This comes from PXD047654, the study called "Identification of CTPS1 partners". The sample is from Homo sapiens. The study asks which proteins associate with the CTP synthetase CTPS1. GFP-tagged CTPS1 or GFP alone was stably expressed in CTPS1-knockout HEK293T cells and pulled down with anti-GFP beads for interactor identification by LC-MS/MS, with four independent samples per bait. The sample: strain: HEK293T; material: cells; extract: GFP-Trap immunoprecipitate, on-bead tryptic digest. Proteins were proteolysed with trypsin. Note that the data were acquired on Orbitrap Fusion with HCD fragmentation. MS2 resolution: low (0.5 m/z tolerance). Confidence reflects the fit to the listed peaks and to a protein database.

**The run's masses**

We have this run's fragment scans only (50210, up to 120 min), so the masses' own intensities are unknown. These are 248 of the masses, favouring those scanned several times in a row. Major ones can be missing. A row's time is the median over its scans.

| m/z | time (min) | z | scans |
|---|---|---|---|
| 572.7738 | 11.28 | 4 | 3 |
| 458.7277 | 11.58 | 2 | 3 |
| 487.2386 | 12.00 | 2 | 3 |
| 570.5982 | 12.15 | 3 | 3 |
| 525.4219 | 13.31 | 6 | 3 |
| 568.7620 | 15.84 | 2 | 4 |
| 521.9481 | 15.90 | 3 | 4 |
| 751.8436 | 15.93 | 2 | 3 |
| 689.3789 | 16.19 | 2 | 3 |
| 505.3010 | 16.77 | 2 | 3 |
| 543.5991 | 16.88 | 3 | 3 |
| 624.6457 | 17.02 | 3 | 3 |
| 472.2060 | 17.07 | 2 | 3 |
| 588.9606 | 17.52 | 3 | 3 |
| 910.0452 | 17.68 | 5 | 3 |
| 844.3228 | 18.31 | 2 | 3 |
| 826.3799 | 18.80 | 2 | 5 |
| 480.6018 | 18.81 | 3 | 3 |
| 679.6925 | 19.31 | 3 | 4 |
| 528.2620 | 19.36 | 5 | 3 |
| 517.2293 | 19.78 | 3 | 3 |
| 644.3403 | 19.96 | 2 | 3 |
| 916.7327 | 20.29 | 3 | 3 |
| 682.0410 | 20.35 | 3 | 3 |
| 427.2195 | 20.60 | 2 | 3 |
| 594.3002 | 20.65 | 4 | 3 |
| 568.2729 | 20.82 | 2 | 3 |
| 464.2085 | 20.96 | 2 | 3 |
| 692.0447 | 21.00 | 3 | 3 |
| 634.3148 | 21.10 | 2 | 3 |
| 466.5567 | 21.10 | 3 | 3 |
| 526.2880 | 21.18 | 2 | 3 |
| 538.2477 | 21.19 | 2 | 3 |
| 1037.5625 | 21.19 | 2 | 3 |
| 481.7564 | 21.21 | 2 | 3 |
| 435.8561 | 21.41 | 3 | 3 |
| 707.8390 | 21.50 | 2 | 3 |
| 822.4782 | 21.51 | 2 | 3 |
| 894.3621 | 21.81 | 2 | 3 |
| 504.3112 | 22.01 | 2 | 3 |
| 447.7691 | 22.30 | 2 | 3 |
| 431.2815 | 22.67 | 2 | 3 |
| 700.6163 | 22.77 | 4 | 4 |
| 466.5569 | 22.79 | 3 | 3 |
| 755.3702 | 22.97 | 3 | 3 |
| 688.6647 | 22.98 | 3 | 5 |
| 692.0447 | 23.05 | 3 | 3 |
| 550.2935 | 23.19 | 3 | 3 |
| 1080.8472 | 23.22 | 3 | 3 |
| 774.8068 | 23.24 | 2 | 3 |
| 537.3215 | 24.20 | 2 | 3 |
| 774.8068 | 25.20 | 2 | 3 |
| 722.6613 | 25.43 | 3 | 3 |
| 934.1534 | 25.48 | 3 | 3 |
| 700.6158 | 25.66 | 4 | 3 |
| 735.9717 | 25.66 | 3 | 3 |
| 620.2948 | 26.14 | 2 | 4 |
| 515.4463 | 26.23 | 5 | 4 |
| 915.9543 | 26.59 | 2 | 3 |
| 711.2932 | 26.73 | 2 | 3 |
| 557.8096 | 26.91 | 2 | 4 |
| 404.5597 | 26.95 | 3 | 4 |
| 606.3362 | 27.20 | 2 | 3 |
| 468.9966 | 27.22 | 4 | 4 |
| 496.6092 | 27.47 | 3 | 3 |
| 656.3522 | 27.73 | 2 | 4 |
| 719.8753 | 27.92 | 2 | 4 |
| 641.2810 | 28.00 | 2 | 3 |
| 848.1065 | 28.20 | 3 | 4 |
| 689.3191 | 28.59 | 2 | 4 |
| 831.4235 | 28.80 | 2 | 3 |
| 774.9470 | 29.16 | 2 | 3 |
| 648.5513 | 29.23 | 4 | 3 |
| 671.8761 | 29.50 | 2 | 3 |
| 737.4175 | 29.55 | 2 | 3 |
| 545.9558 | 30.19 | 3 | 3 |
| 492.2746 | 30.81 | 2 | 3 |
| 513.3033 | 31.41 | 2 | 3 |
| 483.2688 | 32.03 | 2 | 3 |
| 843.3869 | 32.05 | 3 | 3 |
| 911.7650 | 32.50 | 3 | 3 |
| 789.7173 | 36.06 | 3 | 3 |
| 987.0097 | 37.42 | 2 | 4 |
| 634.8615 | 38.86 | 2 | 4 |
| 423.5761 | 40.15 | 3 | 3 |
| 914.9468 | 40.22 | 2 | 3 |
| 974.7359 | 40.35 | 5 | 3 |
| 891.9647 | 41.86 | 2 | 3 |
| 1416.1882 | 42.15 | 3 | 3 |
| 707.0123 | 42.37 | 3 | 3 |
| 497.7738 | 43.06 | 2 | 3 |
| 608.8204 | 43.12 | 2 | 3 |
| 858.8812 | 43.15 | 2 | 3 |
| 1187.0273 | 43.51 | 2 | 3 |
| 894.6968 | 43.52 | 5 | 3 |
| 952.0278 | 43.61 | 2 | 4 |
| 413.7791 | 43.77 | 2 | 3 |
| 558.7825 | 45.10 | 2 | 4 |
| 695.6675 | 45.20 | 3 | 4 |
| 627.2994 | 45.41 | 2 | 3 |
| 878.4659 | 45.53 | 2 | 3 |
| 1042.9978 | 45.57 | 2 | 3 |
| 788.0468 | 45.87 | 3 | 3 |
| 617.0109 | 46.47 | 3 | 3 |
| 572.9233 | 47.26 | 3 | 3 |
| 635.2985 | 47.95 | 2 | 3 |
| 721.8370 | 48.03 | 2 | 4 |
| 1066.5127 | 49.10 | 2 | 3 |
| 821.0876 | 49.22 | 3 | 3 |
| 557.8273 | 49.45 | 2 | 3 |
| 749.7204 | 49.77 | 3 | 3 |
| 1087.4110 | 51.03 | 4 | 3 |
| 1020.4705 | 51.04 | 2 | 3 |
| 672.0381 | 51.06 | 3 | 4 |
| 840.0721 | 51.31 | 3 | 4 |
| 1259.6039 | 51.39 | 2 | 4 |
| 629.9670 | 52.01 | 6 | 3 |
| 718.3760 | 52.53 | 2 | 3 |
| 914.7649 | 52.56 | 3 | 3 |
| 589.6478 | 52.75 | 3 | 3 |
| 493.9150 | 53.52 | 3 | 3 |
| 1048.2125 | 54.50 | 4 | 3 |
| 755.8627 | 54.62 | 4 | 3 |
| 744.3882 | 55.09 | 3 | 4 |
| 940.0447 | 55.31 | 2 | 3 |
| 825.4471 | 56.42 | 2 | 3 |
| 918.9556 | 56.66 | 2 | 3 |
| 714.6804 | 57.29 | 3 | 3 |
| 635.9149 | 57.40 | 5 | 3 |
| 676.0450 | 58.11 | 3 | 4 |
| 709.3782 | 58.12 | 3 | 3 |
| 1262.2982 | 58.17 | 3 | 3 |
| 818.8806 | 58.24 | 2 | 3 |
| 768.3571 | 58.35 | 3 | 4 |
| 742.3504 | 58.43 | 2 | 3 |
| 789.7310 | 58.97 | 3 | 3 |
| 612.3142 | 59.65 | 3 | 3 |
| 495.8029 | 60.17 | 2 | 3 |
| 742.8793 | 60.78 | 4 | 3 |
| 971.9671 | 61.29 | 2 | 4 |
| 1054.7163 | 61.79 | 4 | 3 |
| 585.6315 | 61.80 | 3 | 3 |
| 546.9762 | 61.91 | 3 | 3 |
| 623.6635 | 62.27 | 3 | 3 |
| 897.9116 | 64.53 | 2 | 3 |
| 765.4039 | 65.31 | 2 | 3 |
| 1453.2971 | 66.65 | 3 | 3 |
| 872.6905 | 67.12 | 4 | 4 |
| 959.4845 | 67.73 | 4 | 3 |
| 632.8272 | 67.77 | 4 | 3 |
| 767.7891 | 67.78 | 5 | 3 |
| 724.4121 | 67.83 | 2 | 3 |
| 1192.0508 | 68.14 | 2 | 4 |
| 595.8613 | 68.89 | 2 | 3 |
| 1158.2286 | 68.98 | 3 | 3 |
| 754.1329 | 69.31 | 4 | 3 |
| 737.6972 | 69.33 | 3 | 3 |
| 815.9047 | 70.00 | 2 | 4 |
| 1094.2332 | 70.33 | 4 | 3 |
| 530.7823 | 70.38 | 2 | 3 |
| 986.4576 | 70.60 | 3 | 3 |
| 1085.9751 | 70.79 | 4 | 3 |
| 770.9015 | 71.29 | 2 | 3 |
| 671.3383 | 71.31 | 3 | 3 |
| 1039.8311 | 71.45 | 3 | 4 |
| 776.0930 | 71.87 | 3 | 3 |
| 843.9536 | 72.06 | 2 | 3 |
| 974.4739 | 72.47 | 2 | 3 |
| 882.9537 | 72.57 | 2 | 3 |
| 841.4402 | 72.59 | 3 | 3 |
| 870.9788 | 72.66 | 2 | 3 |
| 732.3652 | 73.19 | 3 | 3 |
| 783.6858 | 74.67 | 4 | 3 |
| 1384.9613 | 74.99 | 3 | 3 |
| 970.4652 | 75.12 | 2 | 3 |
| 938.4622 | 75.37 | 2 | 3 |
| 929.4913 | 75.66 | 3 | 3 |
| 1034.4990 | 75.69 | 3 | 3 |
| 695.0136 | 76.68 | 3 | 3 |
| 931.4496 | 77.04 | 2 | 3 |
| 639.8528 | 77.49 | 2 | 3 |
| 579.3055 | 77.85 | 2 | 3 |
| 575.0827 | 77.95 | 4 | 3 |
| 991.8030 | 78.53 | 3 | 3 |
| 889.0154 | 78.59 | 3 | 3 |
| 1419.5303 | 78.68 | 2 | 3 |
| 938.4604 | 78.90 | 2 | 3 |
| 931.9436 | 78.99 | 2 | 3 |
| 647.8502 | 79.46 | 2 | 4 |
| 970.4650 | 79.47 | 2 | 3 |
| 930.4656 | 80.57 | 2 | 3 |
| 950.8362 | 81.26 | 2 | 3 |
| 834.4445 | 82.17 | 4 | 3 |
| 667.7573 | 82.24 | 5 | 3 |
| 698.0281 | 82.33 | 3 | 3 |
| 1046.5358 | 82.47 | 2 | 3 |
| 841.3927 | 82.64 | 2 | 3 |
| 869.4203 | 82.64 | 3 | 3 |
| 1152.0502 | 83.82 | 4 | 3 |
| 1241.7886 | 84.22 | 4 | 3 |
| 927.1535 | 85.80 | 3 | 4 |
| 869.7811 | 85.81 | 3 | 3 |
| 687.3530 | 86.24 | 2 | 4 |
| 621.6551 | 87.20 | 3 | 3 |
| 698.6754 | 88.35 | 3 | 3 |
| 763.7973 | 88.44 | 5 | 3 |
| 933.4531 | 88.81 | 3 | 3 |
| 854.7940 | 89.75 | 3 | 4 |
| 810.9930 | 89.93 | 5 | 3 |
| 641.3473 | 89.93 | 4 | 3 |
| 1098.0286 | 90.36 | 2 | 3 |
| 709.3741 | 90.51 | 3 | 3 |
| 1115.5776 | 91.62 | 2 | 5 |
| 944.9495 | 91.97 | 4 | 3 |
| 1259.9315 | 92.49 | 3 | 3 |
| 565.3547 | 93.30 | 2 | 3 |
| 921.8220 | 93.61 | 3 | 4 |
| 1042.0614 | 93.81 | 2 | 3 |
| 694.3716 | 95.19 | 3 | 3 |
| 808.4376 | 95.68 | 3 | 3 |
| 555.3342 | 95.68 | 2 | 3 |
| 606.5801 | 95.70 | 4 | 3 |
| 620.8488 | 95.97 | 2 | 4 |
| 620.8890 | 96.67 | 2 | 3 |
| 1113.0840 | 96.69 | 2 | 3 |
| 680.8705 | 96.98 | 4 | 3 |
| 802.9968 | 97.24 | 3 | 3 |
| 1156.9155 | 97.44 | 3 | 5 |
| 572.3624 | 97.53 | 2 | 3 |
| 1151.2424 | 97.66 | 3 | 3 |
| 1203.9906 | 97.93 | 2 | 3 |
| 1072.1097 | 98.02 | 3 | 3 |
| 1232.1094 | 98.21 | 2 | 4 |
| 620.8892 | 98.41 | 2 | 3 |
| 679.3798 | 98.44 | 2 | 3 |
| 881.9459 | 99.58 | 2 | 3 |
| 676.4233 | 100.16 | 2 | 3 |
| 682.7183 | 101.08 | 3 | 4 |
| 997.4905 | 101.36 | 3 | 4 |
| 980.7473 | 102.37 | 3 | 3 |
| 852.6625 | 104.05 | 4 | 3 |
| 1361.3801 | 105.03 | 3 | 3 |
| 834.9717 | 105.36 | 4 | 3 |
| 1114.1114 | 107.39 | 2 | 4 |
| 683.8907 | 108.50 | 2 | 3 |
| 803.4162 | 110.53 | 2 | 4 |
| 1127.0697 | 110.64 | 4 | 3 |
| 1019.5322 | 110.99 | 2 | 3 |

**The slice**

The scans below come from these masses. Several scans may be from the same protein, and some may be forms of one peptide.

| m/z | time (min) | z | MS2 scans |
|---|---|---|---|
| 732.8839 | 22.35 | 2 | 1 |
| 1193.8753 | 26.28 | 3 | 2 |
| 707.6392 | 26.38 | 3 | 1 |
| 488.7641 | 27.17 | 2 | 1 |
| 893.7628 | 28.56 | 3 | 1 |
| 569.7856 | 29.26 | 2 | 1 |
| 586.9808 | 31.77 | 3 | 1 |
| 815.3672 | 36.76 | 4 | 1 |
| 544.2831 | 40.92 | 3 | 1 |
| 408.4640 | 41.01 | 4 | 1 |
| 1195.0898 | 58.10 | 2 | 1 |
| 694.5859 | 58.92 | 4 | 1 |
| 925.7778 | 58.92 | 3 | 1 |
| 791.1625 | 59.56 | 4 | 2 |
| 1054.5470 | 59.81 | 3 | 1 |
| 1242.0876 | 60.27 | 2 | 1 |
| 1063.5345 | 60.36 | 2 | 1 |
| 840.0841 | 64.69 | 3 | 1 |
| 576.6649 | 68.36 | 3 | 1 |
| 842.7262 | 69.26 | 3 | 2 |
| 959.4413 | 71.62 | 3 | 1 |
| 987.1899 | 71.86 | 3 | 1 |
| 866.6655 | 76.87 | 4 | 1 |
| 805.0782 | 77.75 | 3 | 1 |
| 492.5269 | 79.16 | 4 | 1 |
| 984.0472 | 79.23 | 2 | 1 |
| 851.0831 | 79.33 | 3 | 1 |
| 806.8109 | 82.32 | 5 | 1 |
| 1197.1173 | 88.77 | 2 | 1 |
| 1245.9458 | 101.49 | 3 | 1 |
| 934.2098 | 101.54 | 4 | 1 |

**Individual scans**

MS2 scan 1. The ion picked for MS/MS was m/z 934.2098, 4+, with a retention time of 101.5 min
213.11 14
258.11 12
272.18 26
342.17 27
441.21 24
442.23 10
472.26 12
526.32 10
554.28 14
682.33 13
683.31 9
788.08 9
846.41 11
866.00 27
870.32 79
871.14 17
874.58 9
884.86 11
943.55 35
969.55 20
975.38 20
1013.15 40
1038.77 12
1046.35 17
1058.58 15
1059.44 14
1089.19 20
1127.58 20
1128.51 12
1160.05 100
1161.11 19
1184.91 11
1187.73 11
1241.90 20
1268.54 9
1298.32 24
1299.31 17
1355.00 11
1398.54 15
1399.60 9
Labelled peaks: 258.11 -> b3, 272.18 -> y2, 472.26 -> y4, 682.33 -> y6-NH3, 846.41 -> y7, 866.00 -> y22(3+), 943.55 -> y8, 975.38 -> y25(3+), 1013.15 -> y26(3+), 1038.77 -> y18(2+), 1058.58 -> y9, 1089.19 -> y28(3+), 1127.58 -> y29(3+), 1160.05 -> y30(3+), 1187.73 -> y10, 1241.90 -> y21(2+), 1298.32 -> y22(2+), 1355.00 -> y23(2+), 1398.54 -> y24(2+)
Best match: SGIPDEVLQSILDQYSNKSESQKEDPFNIAEPR
ID confidence: 99%
Source protein: Zinc finger protein 281 (ZNF281, Q9Y2X9)

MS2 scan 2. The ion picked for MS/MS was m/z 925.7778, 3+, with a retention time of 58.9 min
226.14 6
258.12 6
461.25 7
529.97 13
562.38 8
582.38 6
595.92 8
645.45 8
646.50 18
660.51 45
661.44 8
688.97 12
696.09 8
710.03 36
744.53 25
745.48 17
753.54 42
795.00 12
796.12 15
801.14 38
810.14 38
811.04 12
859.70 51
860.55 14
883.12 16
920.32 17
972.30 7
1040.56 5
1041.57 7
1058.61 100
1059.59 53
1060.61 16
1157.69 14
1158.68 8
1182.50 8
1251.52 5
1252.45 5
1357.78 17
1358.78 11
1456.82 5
Labelled peaks: 461.25 -> y4, 529.97 -> y10(2+), 562.38 -> y5, 660.51 -> b8(2+), 710.03 -> b9(2+), 753.54 -> b10(2+), 801.14 -> b11-H2O(2+), 810.14 -> b11(2+), 859.70 -> b12(2+), 972.30 -> b14(2+), 1040.56 -> y10-H2O, 1058.61 -> y10, 1059.59 -> y10 iso1, 1157.69 -> y11, 1158.68 -> y11 iso1, 1182.50 -> b7, 1251.52 -> b20(2+), 1357.78 -> y13, 1358.78 -> y13 iso1, 1456.82 -> y14
Best match: RENFC[+305.0682]NIHVSLVPQLSATGEQK
ID confidence: 35%
Source protein: CTP synthase 2 (CTPS2, Q9NRF8), if the peptide is right

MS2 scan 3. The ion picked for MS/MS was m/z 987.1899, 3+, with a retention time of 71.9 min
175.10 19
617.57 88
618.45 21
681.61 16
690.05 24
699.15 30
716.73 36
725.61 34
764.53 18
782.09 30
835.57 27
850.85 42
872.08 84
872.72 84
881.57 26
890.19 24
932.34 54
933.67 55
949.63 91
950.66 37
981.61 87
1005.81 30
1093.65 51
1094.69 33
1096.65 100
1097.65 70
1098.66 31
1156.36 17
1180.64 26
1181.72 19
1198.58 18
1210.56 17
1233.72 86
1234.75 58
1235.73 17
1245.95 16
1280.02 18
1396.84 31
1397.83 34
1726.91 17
Labelled peaks: 175.10 -> y1, 617.57 -> y10(2+), 690.05 -> b13(2+), 699.15 -> y11(2+), 725.61 -> b14(2+), 764.53 -> y6, 782.09 -> b15(2+), 835.57 -> y7, 881.57 -> b8, 890.19 -> y15(2+), 932.34 -> b17(2+), 933.67 -> y16(2+), 949.63 -> y8, 950.66 -> y8 iso1, 1005.81 -> b18(2+), 1093.65 -> b10, 1094.69 -> b10 iso1, 1096.65 -> y9, 1097.65 -> y9 iso1, 1180.64 -> b11, 1198.58 -> b22(2+), 1210.56 -> y21(2+), 1233.72 -> y10, 1234.75 -> y10 iso1, 1245.95 -> y22(2+), 1280.02 -> b23(2+), 1396.84 -> y11, 1397.83 -> y11 iso1
Best match: LVQQAGRQPDSPTALYHFNASLYLLR selected as M+1
ID confidence: 35%
Next best: LVQQAGRQPDSPTALYHFN[+0.9840]ASLYLLR (prob. 15%); LVQQAGRQ[+0.9840]PDSPTALYHFNASLYLLR (prob. 5%)
Source protein: Myb-binding protein 1A (MYBBP1A, Q9BQG0), if the peptide is right

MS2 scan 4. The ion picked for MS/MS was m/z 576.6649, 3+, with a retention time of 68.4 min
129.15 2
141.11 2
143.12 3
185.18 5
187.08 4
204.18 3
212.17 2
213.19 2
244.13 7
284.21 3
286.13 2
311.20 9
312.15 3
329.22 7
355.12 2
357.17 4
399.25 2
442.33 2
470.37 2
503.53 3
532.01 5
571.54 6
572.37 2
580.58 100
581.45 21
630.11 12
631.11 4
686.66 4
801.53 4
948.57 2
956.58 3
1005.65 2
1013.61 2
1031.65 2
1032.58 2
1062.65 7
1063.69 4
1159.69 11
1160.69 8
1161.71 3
Labelled peaks: 129.15 -> y1-H2O, 187.08 -> b2, 204.18 -> y2, 244.13 -> b3, 311.20 -> y9-H2O(3+) or y9-NH3(3+), 329.22 -> a4, 357.17 -> b4, 442.33 -> a5, 470.37 -> b5, 503.53 -> y10(2+), 532.01 -> y11(2+), 571.54 -> y12-H2O(2+), 580.58 -> y12(2+), 630.11 -> y13(2+), 686.66 -> y14(2+), 801.53 -> y8, 948.57 -> y9, 1005.65 -> y10, 1062.65 -> y11, 1063.69 -> y11 iso1, 1159.69 -> y12, 1160.69 -> y12 iso1
Best match: ADGILVPGGFGIRGTLGK
ID confidence: 99%
Source protein: CTP synthase 2 (CTPS2, Q9NRF8)

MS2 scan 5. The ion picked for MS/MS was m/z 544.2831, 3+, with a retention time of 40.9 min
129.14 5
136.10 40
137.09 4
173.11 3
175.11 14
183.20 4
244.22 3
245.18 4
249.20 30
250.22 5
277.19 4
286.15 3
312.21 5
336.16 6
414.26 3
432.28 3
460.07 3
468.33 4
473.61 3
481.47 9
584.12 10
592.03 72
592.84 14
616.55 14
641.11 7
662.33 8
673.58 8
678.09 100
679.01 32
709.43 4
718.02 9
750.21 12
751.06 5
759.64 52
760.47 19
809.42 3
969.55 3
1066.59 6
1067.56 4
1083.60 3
Labelled peaks: 136.10 -> immonium Y, 175.11 -> y1, 249.20 -> a2, 277.19 -> b2, 312.21 -> y2, 468.33 -> y3, 592.03 -> y9(2+), 678.09 -> y11(2+), 709.43 -> y5-NH3, 759.64 -> y12(2+), 969.55 -> y7-NH3, 1066.59 -> y8-NH3, 1067.56 -> y8-NH3 iso1, 1083.60 -> y8
Best match: LYGDVPFIEERHR
ID confidence: 99%
Source protein: CTP synthase 2 (CTPS2, Q9NRF8)

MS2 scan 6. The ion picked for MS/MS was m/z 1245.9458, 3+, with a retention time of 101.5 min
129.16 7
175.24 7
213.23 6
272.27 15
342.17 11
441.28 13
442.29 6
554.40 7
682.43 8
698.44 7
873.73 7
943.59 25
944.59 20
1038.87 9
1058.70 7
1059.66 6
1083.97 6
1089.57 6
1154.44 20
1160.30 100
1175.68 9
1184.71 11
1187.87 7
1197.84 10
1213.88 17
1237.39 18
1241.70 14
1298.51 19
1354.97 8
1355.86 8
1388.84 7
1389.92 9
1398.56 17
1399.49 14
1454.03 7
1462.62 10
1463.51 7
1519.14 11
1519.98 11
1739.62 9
Labelled peaks: 175.24 -> y1, 272.27 -> y2, 682.43 -> y6-NH3, 698.44 -> b7, 943.59 -> y8, 1038.87 -> b19(2+) or y18(2+), 1058.70 -> y9, 1059.66 -> y9 iso1, 1089.57 -> y28(3+), 1160.30 -> y30(3+), 1175.68 -> y20-H2O(2+), 1184.71 -> y20(2+), 1197.84 -> y31(3+), 1298.51 -> y22(2+) or y11-NH3, 1354.97 -> y23(2+), 1389.92 -> y24-H2O(2+), 1398.56 -> y24(2+), 1462.62 -> y25(2+), 1519.14 -> y26(2+) or b27(2+), 1739.62 -> y30(2+)
Best match: SGIPDEVLQSILDQYSN[+0.9840]KSESQKEDPFNIAEPR selected as M+1
ID confidence: 50%
Next best: SGIPDEVLQSILDQYSNKSESQKEDPFNIAEPR selected as M+2 (prob. 15%); SGIPDEVLQSILDQYSNKSESQ[+0.9840]KEDPFNIAEPR selected as M+1 (prob. 10%); SGIPDEVLQSILDQ[+0.9840]YSNKSESQKEDPFNIAEPR selected as M+1 (prob. 10%)
The extra dalton could be deamidation or an isotope peak.
Source protein: Zinc finger protein 281 (ZNF281, Q9Y2X9)

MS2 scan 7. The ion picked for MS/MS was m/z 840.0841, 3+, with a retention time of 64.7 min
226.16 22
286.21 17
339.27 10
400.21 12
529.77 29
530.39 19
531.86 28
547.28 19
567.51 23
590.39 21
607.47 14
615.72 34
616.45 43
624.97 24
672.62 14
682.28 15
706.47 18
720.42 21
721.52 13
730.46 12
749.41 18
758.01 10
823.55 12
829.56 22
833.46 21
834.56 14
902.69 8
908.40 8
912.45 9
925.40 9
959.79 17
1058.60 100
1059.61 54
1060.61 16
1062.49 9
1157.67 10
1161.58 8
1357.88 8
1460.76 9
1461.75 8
Labelled peaks: 286.21 -> b2, 400.21 -> b3, 529.77 -> y10(2+), 531.86 -> b8(2+), 547.28 -> b4, 624.97 -> b10(2+), 720.42 -> y7, 833.46 -> y8, 834.56 -> y8 iso1, 908.40 -> b7-NH3, 925.40 -> b7, 1058.60 -> y10, 1059.61 -> y10 iso1, 1062.49 -> b8, 1157.67 -> y11, 1161.58 -> b9, 1357.88 -> y13, 1460.76 -> b12, 1461.75 -> b12 iso1
Best match: RENFC[+47.9847]NIHVSLVPQLSATGEQK
ID confidence: 85%
Source protein: CTP synthase 2 (CTPS2, Q9NRF8)

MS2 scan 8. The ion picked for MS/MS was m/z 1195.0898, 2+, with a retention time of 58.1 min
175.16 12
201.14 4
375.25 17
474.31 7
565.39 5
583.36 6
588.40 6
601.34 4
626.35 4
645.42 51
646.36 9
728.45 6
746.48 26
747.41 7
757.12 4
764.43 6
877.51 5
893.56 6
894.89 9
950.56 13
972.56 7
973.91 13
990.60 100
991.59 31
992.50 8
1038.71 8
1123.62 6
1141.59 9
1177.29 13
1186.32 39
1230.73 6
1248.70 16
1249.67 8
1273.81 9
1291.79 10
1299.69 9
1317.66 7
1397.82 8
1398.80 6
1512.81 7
Labelled peaks: 175.16 -> y1, 201.14 -> b2, 375.25 -> y3, 474.31 -> y4, 583.36 -> b6-H2O, 588.40 -> y5, 601.34 -> b6, 626.35 -> y11-H2O(2+), 645.42 -> y6, 646.36 -> y6 iso1, 728.45 -> y7-H2O, 746.48 -> y7, 757.12 -> y13(2+), 764.43 -> b7, 877.51 -> b8, 893.56 -> y8, 894.89 -> y15(2+), 972.56 -> y9-H2O, 973.91 -> y17(2+), 990.60 -> y9, 991.59 -> y9 iso1, 992.50 -> b9, 1038.71 -> y18(2+), 1123.62 -> y10-H2O, 1141.59 -> y10, 1186.32 -> precursor-H2O(2+), 1230.73 -> b11-H2O, 1248.70 -> b11, 1249.67 -> b11 iso1, 1397.82 -> y12, 1398.80 -> y12 iso1, 1512.81 -> y13
Best match: EAIEGTYIDKKC[+47.9847]PFTGNVSIR
ID confidence: 90%
Source protein: Small ribosomal subunit protein uS17 (RPS11, P62280)

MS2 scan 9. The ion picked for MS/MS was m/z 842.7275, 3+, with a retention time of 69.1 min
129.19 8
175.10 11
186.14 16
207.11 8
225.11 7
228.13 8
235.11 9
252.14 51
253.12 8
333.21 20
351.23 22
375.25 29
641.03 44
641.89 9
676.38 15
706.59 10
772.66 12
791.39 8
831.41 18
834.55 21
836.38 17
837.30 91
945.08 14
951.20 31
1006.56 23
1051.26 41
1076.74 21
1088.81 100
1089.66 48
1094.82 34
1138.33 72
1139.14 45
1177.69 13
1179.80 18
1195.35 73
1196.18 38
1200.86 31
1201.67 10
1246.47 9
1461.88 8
Labelled peaks: 175.10 -> y1, 235.11 -> b2-NH3, 252.14 -> b2, 333.21 -> b3-H2O, 351.23 -> b3, 375.25 -> y3, 641.03 -> y11(2+), 676.38 -> y6, 791.39 -> y7, 836.38 -> y14(2+), 951.20 -> y16(2+), 1076.74 -> b18(2+), 1088.81 -> y18(2+), 1138.33 -> y19(2+), 1195.35 -> y20(2+), 1246.47 -> b10
Best match: HNVFQNDEFDVFSRDSVDLSR
ID confidence: 99%
Source protein: Activating signal cointegrator 1 complex subunit 2 (ASCC2, Q9H1I8)

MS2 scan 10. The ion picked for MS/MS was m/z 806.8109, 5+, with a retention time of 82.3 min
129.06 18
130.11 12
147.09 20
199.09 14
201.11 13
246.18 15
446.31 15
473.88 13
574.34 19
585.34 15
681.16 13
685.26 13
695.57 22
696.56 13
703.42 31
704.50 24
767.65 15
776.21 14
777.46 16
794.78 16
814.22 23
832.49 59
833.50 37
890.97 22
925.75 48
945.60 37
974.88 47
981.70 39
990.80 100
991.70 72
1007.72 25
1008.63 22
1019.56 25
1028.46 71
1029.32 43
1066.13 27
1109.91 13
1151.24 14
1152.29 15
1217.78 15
Labelled peaks: 129.06 -> y1-H2O, 147.09 -> y1, 201.11 -> b2, 246.18 -> y2, 446.31 -> y4, 574.34 -> y5, 703.42 -> y6, 832.49 -> y7, 833.50 -> y7 iso1, 925.75 -> b24(3+), 945.60 -> y8, 974.88 -> y17(2+), 1066.13 -> y28(3+), 1109.91 -> b29(3+)
Best match: ISM[+15.9949]FCHVNPEQVICIHDVSSTYRVPVLLEEQSIVK selected as M+1
ID confidence: 80%
Source protein: CTP synthase 2 (CTPS2, Q9NRF8), if the peptide is right

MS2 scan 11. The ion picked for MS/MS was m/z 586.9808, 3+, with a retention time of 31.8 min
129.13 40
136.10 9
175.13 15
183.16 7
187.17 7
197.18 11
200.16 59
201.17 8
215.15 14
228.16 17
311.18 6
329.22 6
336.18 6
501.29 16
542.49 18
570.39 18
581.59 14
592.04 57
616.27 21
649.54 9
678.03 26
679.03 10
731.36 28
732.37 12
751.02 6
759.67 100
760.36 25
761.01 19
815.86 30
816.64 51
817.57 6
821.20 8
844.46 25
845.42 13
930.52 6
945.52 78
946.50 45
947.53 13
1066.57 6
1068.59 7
Against scan 5, this peptide measures about 128.09 Da heavier. The peaks in common include that scan's y1, y9(2+), y11(2+) and y12(2+).
Labelled peaks: 136.10 -> immonium Y, 175.13 -> y1, 542.49 -> y8(2+), 592.04 -> y9(2+), 649.54 -> y10(2+), 678.03 -> y11(2+), 759.67 -> y12(2+), 815.86 -> y13(2+), 1066.57 -> y8-NH3
Best match: KLYGDVPFIEERHR
ID confidence: 99%
Source protein: CTP synthase 2 (CTPS2, Q9NRF8)

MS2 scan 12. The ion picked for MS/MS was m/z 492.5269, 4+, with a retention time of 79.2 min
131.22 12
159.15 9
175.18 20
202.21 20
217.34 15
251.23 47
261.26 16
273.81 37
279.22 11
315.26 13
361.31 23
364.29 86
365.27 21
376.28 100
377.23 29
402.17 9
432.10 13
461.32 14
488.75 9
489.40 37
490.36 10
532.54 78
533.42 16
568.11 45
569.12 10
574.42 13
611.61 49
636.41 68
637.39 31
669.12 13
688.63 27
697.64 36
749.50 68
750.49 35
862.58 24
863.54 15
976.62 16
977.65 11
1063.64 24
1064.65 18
Labelled peaks: 159.15 -> immonium W, 175.18 -> y1, 251.23 -> b2, 361.31 -> y2, 364.29 -> b3, 365.27 -> b3 iso1, 432.10 -> y6(2+), 461.32 -> b4, 489.40 -> y3, 490.36 -> y3 iso1, 532.54 -> y8(2+), 568.11 -> y9(2+), 574.42 -> b5, 611.61 -> y10(2+), 636.41 -> y4, 637.39 -> y4 iso1, 669.12 -> y11(2+), 688.63 -> y12-H2O(2+), 697.64 -> y12(2+), 749.50 -> y5, 750.49 -> y5 iso1, 862.58 -> y6, 863.54 -> y6 iso1, 976.62 -> y7, 977.65 -> y7 iso1, 1063.64 -> y8, 1064.65 -> y8 iso1
Best match: LHLPIGDSASNLLFKWR
ID confidence: 99%
Source protein: CTP synthase 2 (CTPS2, Q9NRF8)

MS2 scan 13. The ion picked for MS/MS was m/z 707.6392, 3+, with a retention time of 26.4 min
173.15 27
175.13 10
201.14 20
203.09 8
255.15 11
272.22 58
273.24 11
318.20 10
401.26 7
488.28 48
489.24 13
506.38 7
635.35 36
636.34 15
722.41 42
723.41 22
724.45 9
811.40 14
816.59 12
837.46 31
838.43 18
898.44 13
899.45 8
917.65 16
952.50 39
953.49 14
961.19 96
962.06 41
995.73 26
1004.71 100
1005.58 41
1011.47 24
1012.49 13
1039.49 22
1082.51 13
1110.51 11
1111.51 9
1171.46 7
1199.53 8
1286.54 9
Labelled peaks: 173.15 -> a2, 175.13 -> y1, 201.14 -> b2, 255.15 -> y2-NH3, 272.22 -> y2, 318.20 -> y5(2+), 401.26 -> y3, 488.28 -> y4, 489.24 -> y4 iso1, 506.38 -> b9(2+), 635.35 -> y5, 636.34 -> y5 iso1, 722.41 -> y6, 723.41 -> y6 iso1, 816.59 -> y14(2+), 837.46 -> y7, 838.43 -> y7 iso1, 917.65 -> y16(2+), 952.50 -> y8, 953.49 -> y8 iso1, 961.19 -> y17(2+), 1004.71 -> y18(2+), 1011.47 -> b9, 1012.49 -> b9 iso1, 1039.49 -> y9, 1082.51 -> b10, 1110.51 -> y10, 1111.51 -> y10 iso1
Best match: LSSSDRYSDASDDSFSEPR
ID confidence: 99%
Source protein: CTP synthase 2 (CTPS2, Q9NRF8)

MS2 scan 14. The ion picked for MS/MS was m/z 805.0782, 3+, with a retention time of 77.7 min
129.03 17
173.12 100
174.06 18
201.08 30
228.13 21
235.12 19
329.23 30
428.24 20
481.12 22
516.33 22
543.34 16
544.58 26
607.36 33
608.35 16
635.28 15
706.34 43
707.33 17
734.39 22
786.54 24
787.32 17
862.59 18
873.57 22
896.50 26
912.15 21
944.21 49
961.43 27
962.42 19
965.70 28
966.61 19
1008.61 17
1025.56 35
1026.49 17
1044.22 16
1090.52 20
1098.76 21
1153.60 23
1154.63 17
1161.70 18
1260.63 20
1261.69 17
Labelled peaks: 129.03 -> y1-H2O, 173.12 -> a2, 201.08 -> b2, 329.23 -> b3, 428.24 -> b4, 607.36 -> y5, 608.35 -> y5 iso1, 706.34 -> y6, 707.33 -> y6 iso1, 896.50 -> y7, 944.21 -> y16(2+), 1025.56 -> y8, 1026.49 -> y8 iso1, 1090.52 -> b10, 1098.76 -> b19(2+), 1153.60 -> y9, 1154.63 -> y9 iso1, 1161.70 -> b11, 1260.63 -> b12, 1261.69 -> b12 iso1
Best match: TVQVVPHITDAVQEW[+3.9949]VM[+15.9949]NQAK
ID confidence: 90%
Source protein: CTP synthase 2 (CTPS2, Q9NRF8)

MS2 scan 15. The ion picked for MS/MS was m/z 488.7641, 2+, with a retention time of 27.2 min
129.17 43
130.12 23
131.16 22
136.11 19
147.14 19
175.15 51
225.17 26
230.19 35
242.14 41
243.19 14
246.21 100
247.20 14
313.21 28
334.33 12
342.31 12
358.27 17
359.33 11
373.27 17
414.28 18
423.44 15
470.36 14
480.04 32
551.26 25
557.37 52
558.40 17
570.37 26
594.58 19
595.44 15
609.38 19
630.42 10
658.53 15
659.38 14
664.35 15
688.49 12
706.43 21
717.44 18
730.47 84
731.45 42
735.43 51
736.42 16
Labelled peaks: 175.15 -> y1, 225.17 -> b2-NH3, 242.14 -> b2, 246.21 -> y2, 313.21 -> b3, 480.04 -> precursor-H2O(2+), 551.26 -> y4, 664.35 -> y5, 735.43 -> y6, 736.42 -> y6 iso1
Best match: LQAISW[+31.9898]AR
ID confidence: 85%
Source protein: CTP synthase 2 (CTPS2, Q9NRF8)

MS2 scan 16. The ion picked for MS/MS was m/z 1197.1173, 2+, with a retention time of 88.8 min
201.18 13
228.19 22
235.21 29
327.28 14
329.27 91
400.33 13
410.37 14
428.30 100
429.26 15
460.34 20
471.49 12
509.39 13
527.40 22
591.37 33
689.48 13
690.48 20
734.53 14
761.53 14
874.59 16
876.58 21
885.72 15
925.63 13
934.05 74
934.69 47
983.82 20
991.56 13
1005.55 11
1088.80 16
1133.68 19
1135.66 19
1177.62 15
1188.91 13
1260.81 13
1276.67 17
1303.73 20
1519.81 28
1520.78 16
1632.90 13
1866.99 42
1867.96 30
Against scan 14, this peptide measures about 19.99 Da lighter. Shared peaks include scan 14's b2, b3, b4 and b12. Shifted by that mass, divided by the ion's charge: scan 14's y7 to 876.58, y8 to 1005.55, y9 to 1133.68, y16(2+) to 934.05.
Labelled peaks: 201.18 -> b2, 329.27 -> b3, 400.33 -> a4, 410.37 -> b4-H2O, 428.30 -> b4, 429.26 -> b4 iso1, 460.34 -> y4, 509.39 -> b5-H2O, 527.40 -> b5, 591.37 -> y5, 690.48 -> y6, 761.53 -> b7, 874.59 -> b8, 876.58 -> y7, 885.72 -> y15(2+), 934.05 -> y16(2+), 983.82 -> y17(2+), 1005.55 -> y8, 1133.68 -> y9, 1260.81 -> b12, 1303.73 -> y11, 1519.81 -> y13, 1520.78 -> y13 iso1, 1632.90 -> y14, 1866.99 -> y16, 1867.96 -> y16 iso1
Best match: TVQVVPHITDAVQEWVMNQAK
ID confidence: 99%
Source protein: CTP synthase 2 (CTPS2, Q9NRF8)

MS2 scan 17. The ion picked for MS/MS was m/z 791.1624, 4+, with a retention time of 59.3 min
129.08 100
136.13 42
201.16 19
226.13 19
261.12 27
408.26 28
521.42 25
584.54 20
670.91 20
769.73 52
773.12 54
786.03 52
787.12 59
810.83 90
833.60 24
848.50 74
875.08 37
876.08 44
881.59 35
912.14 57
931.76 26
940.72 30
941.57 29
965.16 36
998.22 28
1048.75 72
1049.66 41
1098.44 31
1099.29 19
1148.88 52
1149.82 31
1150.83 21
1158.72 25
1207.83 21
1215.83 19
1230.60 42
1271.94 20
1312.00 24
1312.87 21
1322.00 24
Labelled peaks: 129.08 -> y1-H2O, 136.13 -> immonium Y, 261.12 -> y2, 408.26 -> y3, 521.42 -> y4, 584.54 -> b10(2+) or y14(3+), 773.12 -> b19(3+), 810.83 -> b20(3+), 848.50 -> b7-H2O or b21(3+), 875.08 -> y21(3+), 876.08 -> y14(2+), 931.76 -> y15-H2O(2+), 940.72 -> y15(2+), 965.16 -> b16(2+), 998.22 -> y16(2+), 1048.75 -> y17(2+), 1098.44 -> y18(2+), 1148.88 -> y19(2+), 1158.72 -> b19(2+), 1230.60 -> y20(2+), 1271.94 -> b21(2+), 1312.00 -> y21(2+) or b22-H2O(2+)
Best match: KVLAQYYTVTDEHHRSEEELLVIFNK
ID confidence: 99%
Source protein: Cell growth-regulating nucleolar protein (LYAR, Q9NX58)

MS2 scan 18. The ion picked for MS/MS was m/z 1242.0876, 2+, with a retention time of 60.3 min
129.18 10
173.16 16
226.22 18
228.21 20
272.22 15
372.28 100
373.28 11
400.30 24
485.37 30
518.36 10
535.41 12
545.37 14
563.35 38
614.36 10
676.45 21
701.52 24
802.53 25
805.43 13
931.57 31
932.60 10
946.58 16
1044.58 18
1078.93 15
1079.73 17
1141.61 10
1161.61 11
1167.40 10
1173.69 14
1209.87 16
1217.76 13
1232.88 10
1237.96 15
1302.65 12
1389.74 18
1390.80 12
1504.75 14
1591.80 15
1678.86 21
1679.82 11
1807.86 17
Labelled peaks: 129.18 -> y1-H2O, 173.16 -> b2, 272.22 -> b3, 372.28 -> y3, 373.28 -> y3 iso1, 400.30 -> b4, 485.37 -> y4, 535.41 -> a5, 545.37 -> b5-H2O, 563.35 -> b5, 614.36 -> y5, 676.45 -> b6, 701.52 -> y6, 802.53 -> y7, 805.43 -> b7, 931.57 -> y8, 932.60 -> y8 iso1, 1044.58 -> y9, 1173.69 -> y10, 1302.65 -> y11, 1389.74 -> y12, 1390.80 -> y12 iso1, 1504.75 -> y13, 1591.80 -> y14, 1678.86 -> y15, 1679.82 -> y15 iso1, 1807.86 -> y16
Best match: TAVQYIESSDSEEIETSELPQK
ID confidence: 99%
Source protein: Helicase-like transcription factor (HLTF, Q14527)

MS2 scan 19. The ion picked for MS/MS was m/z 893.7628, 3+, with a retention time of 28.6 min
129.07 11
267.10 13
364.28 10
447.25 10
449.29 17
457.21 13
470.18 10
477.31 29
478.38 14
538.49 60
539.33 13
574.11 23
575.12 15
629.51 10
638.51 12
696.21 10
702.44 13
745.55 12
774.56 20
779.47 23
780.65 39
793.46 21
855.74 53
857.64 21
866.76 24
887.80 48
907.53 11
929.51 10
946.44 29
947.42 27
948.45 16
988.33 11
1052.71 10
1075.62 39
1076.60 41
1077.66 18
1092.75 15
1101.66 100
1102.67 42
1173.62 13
Labelled peaks: 129.07 -> y1-H2O, 447.25 -> y3, 449.29 -> a4, 477.31 -> b4, 538.49 -> y9(2+), 574.11 -> y10(2+), 638.51 -> y11(2+), 696.21 -> y12(2+) or y19-H2O(3+), 779.47 -> y6, 855.74 -> y23(3+), 857.64 -> y15-H2O(2+), 866.76 -> y15(2+), 907.53 -> y7, 946.44 -> b9, 988.33 -> y18(2+), 1052.71 -> y19(2+), 1075.62 -> y9
Best match: LPEHPEGGEPEDDEAPAKGKFNWK selected as M+2
ID confidence: 90%
Source protein: Cell growth-regulating nucleolar protein (LYAR, Q9NX58)

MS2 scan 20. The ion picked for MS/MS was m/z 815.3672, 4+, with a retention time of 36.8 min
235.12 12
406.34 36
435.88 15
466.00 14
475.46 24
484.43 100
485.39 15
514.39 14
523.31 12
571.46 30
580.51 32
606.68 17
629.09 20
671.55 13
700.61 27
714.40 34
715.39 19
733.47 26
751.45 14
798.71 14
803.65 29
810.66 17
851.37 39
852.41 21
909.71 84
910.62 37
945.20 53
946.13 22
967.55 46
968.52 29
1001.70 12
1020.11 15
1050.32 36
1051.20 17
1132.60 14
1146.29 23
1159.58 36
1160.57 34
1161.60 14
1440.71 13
Labelled peaks: 406.34 -> b7(2+), 435.88 -> y7(2+), 484.43 -> y8(2+), 523.31 -> b9(2+), 580.51 -> b10(2+), 606.68 -> y16(3+), 629.09 -> b11(2+), 700.61 -> y19(3+), 714.40 -> b6, 715.39 -> b6 iso1, 733.47 -> y6, 803.65 -> y14(2+), 909.71 -> y16(2+), 945.20 -> y17(2+), 967.55 -> y8, 968.52 -> y8 iso1, 1001.70 -> y18(2+), 1050.32 -> y19(2+), 1146.29 -> b21(2+), 1159.58 -> b10, 1440.71 -> b13
Best match: PERDSEPFSNPLAPDGHDVDDPHSFHQSK selected as M+1
ID confidence: 45%
Next best: PERDSEPFSN[+0.9840]PLAPDGHDVDDPHSFHQSK (prob. 10%)
The extra dalton could be deamidation or an isotope peak.
Source protein: Protein Red (IK, Q13123), if the peptide is right

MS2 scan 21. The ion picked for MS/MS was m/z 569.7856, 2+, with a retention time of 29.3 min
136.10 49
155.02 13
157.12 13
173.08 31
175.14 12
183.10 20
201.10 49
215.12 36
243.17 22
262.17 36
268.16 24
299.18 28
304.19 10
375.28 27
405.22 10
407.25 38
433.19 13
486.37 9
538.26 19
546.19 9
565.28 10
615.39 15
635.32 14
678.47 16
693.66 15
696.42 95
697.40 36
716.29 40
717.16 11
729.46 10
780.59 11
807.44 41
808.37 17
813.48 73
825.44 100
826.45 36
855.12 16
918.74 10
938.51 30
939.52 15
Labelled peaks: 136.10 -> immonium Y, 173.08 -> a2, 183.10 -> b2-H2O, 201.10 -> b2, 262.17 -> y2, 375.28 -> y3, 538.26 -> y4, 678.47 -> y6-H2O, 696.42 -> y6, 697.40 -> y6 iso1, 825.44 -> y7, 826.45 -> y7 iso1, 938.51 -> y8, 939.52 -> y8 iso1
Best match: EAIEGTYIDK
ID confidence: 99%
Source protein: Small ribosomal subunit protein uS17 (RPS11, P62280)

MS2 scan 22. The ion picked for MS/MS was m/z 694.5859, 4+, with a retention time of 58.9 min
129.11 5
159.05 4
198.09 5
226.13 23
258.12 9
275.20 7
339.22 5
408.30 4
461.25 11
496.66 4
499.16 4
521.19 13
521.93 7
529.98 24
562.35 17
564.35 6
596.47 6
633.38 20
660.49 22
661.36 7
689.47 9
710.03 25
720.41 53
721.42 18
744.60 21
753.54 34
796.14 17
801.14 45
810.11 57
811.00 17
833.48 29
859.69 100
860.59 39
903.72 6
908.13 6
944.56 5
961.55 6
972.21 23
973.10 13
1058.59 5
Compared with scan 7, the neutral mass is about 257.08 Da heavier. Recurring here: that scan's y7, y8, y10 and y10(2+). Shifted by that mass, divided by the ion's charge: that scan's b8(2+) to 660.49, b10(2+) to 753.54.
Labelled peaks: 258.12 -> a2 or y2-NH3, 275.20 -> y2, 461.25 -> y4, 529.98 -> y10(2+), 562.35 -> y5, 633.38 -> y6, 660.49 -> b8(2+), 710.03 -> b9(2+), 720.41 -> y7, 721.42 -> y7 iso1, 753.54 -> b10(2+), 801.14 -> b11-H2O(2+), 810.11 -> b11(2+), 833.48 -> y8, 859.69 -> b12(2+), 908.13 -> b13(2+), 944.56 -> y9-NH3, 961.55 -> y9, 972.21 -> b14(2+), 1058.59 -> y10
Best match: RENFC[+305.0682]NIHVSLVPQLSATGEQK
ID confidence: 75%
Source protein: CTP synthase 2 (CTPS2, Q9NRF8), if the peptide is right

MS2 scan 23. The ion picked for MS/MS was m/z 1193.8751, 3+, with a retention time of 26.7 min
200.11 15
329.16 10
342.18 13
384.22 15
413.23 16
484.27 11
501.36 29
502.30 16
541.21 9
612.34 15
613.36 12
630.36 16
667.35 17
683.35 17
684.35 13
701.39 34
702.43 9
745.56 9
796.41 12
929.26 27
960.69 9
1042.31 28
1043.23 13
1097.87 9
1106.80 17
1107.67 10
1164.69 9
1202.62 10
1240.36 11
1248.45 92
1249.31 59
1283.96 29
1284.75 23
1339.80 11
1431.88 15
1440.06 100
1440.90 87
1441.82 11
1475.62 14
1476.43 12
Labelled peaks: 200.11 -> b2, 329.16 -> b3, 413.23 -> b4-NH3, 484.27 -> y4-NH3, 501.36 -> y4, 541.21 -> b5-H2O, 612.34 -> b6-H2O, 630.36 -> b6, 683.35 -> b7-H2O, 701.39 -> b7, 702.43 -> b7 iso1, 960.69 -> y27(3+), 1202.62 -> y10, 1248.45 -> y23(2+), 1283.96 -> y24(2+), 1440.06 -> y27(2+), 1475.62 -> y28(2+)
Best match: AQETEAAPSQAPADEPEPESAAAQ[+0.9840]SQENQDTRPK
ID confidence: 20%
Next best: AQETEAAPSQAPADEPEPESAAAQSQENQ[+0.9840]DTRPK (prob. 5%)
Same sequence; the site is what is uncertain.
Source protein: Melanoma-associated antigen D2 (MAGED2, Q9UNF1), if the peptide is right

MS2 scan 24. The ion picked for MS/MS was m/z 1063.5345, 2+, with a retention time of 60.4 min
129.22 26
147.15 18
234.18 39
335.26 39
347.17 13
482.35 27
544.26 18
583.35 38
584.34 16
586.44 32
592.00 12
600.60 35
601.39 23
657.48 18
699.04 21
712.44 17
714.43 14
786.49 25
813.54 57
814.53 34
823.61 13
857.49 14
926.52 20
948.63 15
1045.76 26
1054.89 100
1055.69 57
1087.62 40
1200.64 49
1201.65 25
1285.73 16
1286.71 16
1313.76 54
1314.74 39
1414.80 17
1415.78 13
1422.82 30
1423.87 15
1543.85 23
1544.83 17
Labelled peaks: 129.22 -> y1-H2O, 147.15 -> y1, 234.18 -> y2, 335.26 -> y3, 482.35 -> y4, 544.26 -> b10(2+), 583.35 -> y5, 584.34 -> y5 iso1, 592.00 -> b11-H2O(2+), 657.48 -> b6, 712.44 -> y6, 786.49 -> b7, 813.54 -> y7, 814.53 -> y7 iso1, 857.49 -> b8, 926.52 -> y8, 1054.89 -> precursor-H2O(2+), 1087.62 -> b10, 1200.64 -> b11, 1201.65 -> b11 iso1, 1285.73 -> a12, 1313.76 -> b12, 1314.74 -> b12 iso1, 1414.80 -> b13, 1415.78 -> b13 iso1, 1543.85 -> b14, 1544.83 -> b14 iso1
Best match: LRNSEGEATELITETFTSK
ID confidence: 99%
Source protein: General transcription and DNA repair factor IIH helicase/translocase subunit XPB (ERCC3, P19447)

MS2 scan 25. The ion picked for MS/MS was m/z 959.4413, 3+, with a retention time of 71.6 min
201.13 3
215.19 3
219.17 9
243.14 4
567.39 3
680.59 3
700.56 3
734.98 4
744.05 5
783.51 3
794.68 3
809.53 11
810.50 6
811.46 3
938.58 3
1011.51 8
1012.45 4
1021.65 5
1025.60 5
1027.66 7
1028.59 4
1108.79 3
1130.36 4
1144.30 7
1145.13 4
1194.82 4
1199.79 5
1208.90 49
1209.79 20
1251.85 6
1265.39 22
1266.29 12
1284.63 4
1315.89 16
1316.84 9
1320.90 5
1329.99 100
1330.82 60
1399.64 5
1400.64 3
Labelled peaks: 219.17 -> y2, 700.56 -> b13(2+), 734.98 -> b14-H2O(2+), 744.05 -> b14(2+), 809.53 -> b7, 810.50 -> b7 iso1, 1011.51 -> b9, 1012.45 -> b9 iso1, 1025.60 -> y19-H2O(2+), 1027.66 -> y9, 1028.59 -> y9 iso1, 1108.79 -> b20(2+), 1144.30 -> b21(2+), 1199.79 -> b22-H2O(2+), 1208.90 -> b22(2+), 1251.85 -> y22(2+), 1265.39 -> b23(2+), 1284.63 -> b12, 1329.99 -> b24(2+), 1399.64 -> b13, 1400.64 -> b13 iso1
Best match: LSSSDRYSDASDDSFSEPRIAELEIS
ID confidence: 99%
Source protein: CTP synthase 2 (CTPS2, Q9NRF8)

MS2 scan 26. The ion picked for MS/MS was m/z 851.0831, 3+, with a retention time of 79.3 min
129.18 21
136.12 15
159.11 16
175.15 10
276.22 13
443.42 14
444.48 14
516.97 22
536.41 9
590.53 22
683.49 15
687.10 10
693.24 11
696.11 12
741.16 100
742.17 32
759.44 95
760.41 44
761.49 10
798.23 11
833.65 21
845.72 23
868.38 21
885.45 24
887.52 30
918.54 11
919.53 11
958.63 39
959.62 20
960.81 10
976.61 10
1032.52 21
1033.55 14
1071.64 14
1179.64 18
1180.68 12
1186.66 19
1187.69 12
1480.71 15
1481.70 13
Labelled peaks: 159.11 -> immonium W, 175.15 -> y1, 276.22 -> y2, 443.42 -> b7(2+), 444.48 -> y7(2+), 516.97 -> b8(2+), 536.41 -> y9(2+), 590.53 -> b9(2+), 683.49 -> b10(2+), 687.10 -> y11(2+), 741.16 -> b11(2+), 759.44 -> y6, 868.38 -> b7-NH3, 885.45 -> b7, 887.52 -> y7, 958.63 -> y8, 959.62 -> y8 iso1, 1032.52 -> b8, 1033.55 -> b8 iso1, 1071.64 -> y9, 1179.64 -> b9, 1180.68 -> b9 iso1, 1186.66 -> y10, 1187.69 -> y10 iso1, 1480.71 -> b11, 1481.70 -> b11 iso1
Best match: HSREFLDFFWDIAKPEQETR
ID confidence: 99%
Source protein: Myb-binding protein 1A (MYBBP1A, Q9BQG0)

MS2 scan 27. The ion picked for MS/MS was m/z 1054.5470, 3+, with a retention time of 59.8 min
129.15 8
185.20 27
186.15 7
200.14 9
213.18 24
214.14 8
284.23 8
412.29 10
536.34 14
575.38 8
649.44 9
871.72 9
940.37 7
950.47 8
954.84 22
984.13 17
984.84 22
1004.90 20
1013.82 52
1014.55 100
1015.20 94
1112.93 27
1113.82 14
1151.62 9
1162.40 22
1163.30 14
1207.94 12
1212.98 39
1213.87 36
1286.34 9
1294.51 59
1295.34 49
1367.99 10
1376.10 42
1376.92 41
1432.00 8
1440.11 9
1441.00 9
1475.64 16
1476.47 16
Labelled peaks: 129.15 -> y1-H2O, 185.20 -> a2, 213.18 -> b2, 284.23 -> b3, 412.29 -> b4, 536.34 -> y4, 575.38 -> b5, 649.44 -> y5, 871.72 -> y14(2+), 940.37 -> y15(2+), 984.13 -> y24(3+), 1004.90 -> y16(2+), 1112.93 -> y18(2+), 1162.40 -> y19(2+), 1207.94 -> b20(2+), 1212.98 -> y20(2+), 1294.51 -> y21(2+), 1376.10 -> y22(2+), 1440.11 -> y23(2+), 1475.64 -> y24(2+)
Best match: VLAQYYTVTDEHHRSEEELLVIFNKK
ID confidence: 99%
Source protein: Cell growth-regulating nucleolar protein (LYAR, Q9NX58)

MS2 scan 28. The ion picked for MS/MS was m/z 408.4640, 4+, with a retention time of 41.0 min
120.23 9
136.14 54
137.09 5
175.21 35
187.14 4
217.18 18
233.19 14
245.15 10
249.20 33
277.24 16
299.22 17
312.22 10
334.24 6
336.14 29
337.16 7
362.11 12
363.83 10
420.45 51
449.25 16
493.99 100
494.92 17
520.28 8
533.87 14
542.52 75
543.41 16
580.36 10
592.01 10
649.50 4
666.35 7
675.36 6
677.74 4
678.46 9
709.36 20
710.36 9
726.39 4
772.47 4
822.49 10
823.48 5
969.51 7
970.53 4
The same neutral mass as scan 5, in a different charge state and at about the same time. Shared peaks include scan 5's b2, y1, y2, y9(2+) and y11(2+).
Labelled peaks: 120.23 -> immonium F, 136.14 -> immonium Y, 175.21 -> y1, 249.20 -> a2, 277.24 -> b2, 299.22 -> y4(2+), 312.22 -> y2, 334.24 -> b3, 362.11 -> y8(3+), 363.83 -> y5(2+), 420.45 -> y6(2+), 449.25 -> b4, 493.99 -> y7(2+), 520.28 -> a5, 542.52 -> y8(2+), 580.36 -> y4-NH3, 592.01 -> y9(2+), 649.50 -> y10(2+), 677.74 -> y11(2+), 709.36 -> y5-NH3, 710.36 -> y5-NH3 iso1, 726.39 -> y5, 822.49 -> y6-NH3, 823.48 -> y6-NH3 iso1, 969.51 -> y7-NH3, 970.53 -> y7-NH3 iso1
Best match: LYGDVPFIEERHR
ID confidence: 99%
Source protein: CTP synthase 2 (CTPS2, Q9NRF8)

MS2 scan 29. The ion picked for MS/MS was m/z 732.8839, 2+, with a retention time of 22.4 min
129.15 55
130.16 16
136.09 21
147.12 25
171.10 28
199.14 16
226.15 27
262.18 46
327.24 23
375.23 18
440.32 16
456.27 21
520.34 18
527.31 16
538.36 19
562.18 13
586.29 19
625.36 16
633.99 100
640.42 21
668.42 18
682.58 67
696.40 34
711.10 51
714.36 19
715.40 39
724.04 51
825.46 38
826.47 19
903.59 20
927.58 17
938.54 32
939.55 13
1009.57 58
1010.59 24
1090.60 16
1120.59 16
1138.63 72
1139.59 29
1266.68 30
Relative to scan 21, this peptide measures about 326.20 Da heavier. Shared peaks include that scan's y2, y3, y4, y6, y7 and y8. Moved by the same mass: scan 21's b2 to 527.31 (b5 here).
Labelled peaks: 129.15 -> y1-H2O, 136.09 -> immonium Y, 147.12 -> y1, 171.10 -> a2, 199.14 -> b2, 262.18 -> y2, 327.24 -> b3, 375.23 -> y3, 456.27 -> b4, 520.34 -> y4-H2O, 527.31 -> b5, 538.36 -> y4, 633.99 -> y11(2+), 640.42 -> b6, 682.58 -> y12(2+), 696.40 -> y6, 724.04 -> precursor-H2O(2+), 825.46 -> y7, 927.58 -> b9, 938.54 -> y8, 939.55 -> y8 iso1, 1009.57 -> y9, 1010.59 -> y9 iso1, 1090.60 -> b10, 1120.59 -> y10-H2O, 1138.63 -> y10, 1139.59 -> y10 iso1, 1266.68 -> y11
Best match: TPKEAIEGTYIDK
ID confidence: 99%
Source protein: Small ribosomal subunit protein uS17 (RPS11, P62280)

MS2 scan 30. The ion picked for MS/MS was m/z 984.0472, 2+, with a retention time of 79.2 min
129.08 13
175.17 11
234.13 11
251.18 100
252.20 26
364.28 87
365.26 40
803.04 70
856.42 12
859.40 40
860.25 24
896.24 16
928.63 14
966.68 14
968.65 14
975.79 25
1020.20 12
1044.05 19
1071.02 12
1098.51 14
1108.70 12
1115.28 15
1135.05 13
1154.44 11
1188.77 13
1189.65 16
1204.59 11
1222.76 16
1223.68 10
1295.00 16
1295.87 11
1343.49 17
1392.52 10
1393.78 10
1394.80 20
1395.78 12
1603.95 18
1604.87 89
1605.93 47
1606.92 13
Same neutral mass as scan 12, in a different charge state and at about the same time. The peaks in common include that scan's b2, b3 and y1.
Labelled peaks: 175.17 -> y1, 251.18 -> b2, 364.28 -> b3, 859.40 -> y15(2+), 1204.59 -> y10-NH3, 1393.78 -> y12, 1603.95 -> y14
Best match: LHLPIGDSASNLLFKWR
ID confidence: 90%
Source protein: CTP synthase 2 (CTPS2, Q9NRF8)

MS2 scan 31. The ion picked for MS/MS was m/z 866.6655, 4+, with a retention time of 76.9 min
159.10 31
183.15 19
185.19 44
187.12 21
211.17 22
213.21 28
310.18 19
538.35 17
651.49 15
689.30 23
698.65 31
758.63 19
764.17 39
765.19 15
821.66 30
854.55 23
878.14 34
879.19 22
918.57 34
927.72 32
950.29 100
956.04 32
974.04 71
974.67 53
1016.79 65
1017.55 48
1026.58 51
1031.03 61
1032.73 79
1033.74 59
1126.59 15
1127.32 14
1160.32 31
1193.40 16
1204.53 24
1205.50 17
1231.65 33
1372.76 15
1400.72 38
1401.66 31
Labelled peaks: 159.10 -> a2, 187.12 -> b2, 310.18 -> b6(2+), 651.49 -> b12(2+), 698.65 -> y13(2+), 764.17 -> y14(2+) or y7, 821.66 -> y8 or y15(2+), 878.14 -> y16(2+), 918.57 -> y9, 927.72 -> y17(2+), 1032.73 -> y19(2+) or y10, 1204.53 -> b11, 1205.50 -> b11 iso1, 1372.76 -> a13, 1400.72 -> b13, 1401.66 -> b13 iso1
Best match: DADSTEFRPNAPVPLVIDMPEHNPGNLGGTM[+15.9949]R
ID confidence: 80%
Next best: DADSTEFRPNAPVPLVIDM[+15.9949]PEHNPGNLGGTMR (prob. 10%)
Same sequence; the site is what is uncertain.
Source protein: CTP synthase 2 (CTPS2, Q9NRF8)

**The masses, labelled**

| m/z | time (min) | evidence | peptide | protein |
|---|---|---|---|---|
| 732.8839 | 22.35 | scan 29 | TPKEAIEGTYIDK | RPS11 |
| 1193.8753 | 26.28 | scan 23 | AQETEAAPSQAPADEPEPESAAAQ[+0.9840]SQENQDTRPK (only a guess) | MAGED2, if the peptide is right |
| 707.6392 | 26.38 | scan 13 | LSSSDRYSDASDDSFSEPR | CTPS2 |
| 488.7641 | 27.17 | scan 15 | LQAISW[+31.9898]AR | CTPS2 |
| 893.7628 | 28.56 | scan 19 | LPEHPEGGEPEDDEAPAKGKFNWK selected as M+2 | LYAR |
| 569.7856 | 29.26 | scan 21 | EAIEGTYIDK | RPS11 |
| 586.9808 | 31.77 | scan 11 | KLYGDVPFIEERHR | CTPS2 |
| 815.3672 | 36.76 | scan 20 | PERDSEPFSNPLAPDGHDVDDPHSFHQSK selected as M+1 (only a guess) | IK, if the peptide is right |
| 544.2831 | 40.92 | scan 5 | LYGDVPFIEERHR | CTPS2 |
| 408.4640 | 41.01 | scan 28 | LYGDVPFIEERHR | CTPS2 |
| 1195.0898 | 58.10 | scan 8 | EAIEGTYIDKKC[+47.9847]PFTGNVSIR | RPS11 |
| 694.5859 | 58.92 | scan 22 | RENFC[+305.0682]NIHVSLVPQLSATGEQK (uncertain) | CTPS2, if the peptide is right |
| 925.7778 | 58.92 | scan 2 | RENFC[+305.0682]NIHVSLVPQLSATGEQK (only a guess) | CTPS2, if the peptide is right |
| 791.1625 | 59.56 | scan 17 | KVLAQYYTVTDEHHRSEEELLVIFNK | LYAR |
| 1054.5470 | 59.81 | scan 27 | VLAQYYTVTDEHHRSEEELLVIFNKK | LYAR |
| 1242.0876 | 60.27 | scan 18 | TAVQYIESSDSEEIETSELPQK | HLTF |
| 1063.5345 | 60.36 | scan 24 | LRNSEGEATELITETFTSK | ERCC3 |
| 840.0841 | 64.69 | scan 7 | RENFC[+47.9847]NIHVSLVPQLSATGEQK | CTPS2 |
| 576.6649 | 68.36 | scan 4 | ADGILVPGGFGIRGTLGK | CTPS2 |
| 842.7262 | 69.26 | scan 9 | HNVFQNDEFDVFSRDSVDLSR | ASCC2 |
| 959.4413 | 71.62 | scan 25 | LSSSDRYSDASDDSFSEPRIAELEIS | CTPS2 |
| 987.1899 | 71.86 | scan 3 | LVQQAGRQPDSPTALYHFNASLYLLR selected as M+1 (only a guess) | MYBBP1A, if the peptide is right |
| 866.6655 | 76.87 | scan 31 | DADSTEFRPNAPVPLVIDMPEHNPGNLGGTM[+15.9949]R (site uncertain) | CTPS2 |
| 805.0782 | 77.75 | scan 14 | TVQVVPHITDAVQEW[+3.9949]VM[+15.9949]NQAK | CTPS2 |
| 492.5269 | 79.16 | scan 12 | LHLPIGDSASNLLFKWR | CTPS2 |
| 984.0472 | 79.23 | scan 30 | LHLPIGDSASNLLFKWR | CTPS2 |
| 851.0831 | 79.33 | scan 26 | HSREFLDFFWDIAKPEQETR | MYBBP1A |
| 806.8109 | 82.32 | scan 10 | ISM[+15.9949]FCHVNPEQVICIHDVSSTYRVPVLLEEQSIVK selected as M+1 (uncertain) | CTPS2, if the peptide is right |
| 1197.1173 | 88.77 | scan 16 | TVQVVPHITDAVQEWVMNQAK | CTPS2 |
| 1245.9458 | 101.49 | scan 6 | SGIPDEVLQSILDQYSN[+0.9840]KSESQKEDPFNIAEPR selected as M+1 (uncertain) | ZNF281 |
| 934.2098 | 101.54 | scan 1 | SGIPDEVLQSILDQYSNKSESQKEDPFNIAEPR | ZNF281 |

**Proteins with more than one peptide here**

- Scans 4, 5, 7, 11, 12, 13, 14, 15, 16, 25, 28, 30 and 31: 10 peptides of CTP synthase 2 (CTPS2, Q9NRF8). These scans cover residues 110-130, 172-193, 270-286, 364-389, 418-449, 466-479 and 561-586 of its 586 residues. Scans 2, 10 and 22 may belong here too.
- Scans 8, 21 and 29: 3 peptides of Small ribosomal subunit protein uS17 (RPS11, P62280). These scans cover residues 46-69 of its 158 residues.
- Scans 17, 19 and 27: 3 peptides of Cell growth-regulating nucleolar protein (LYAR, Q9NX58). These scans cover residues 289-312 and 335-361 of its 379 residues.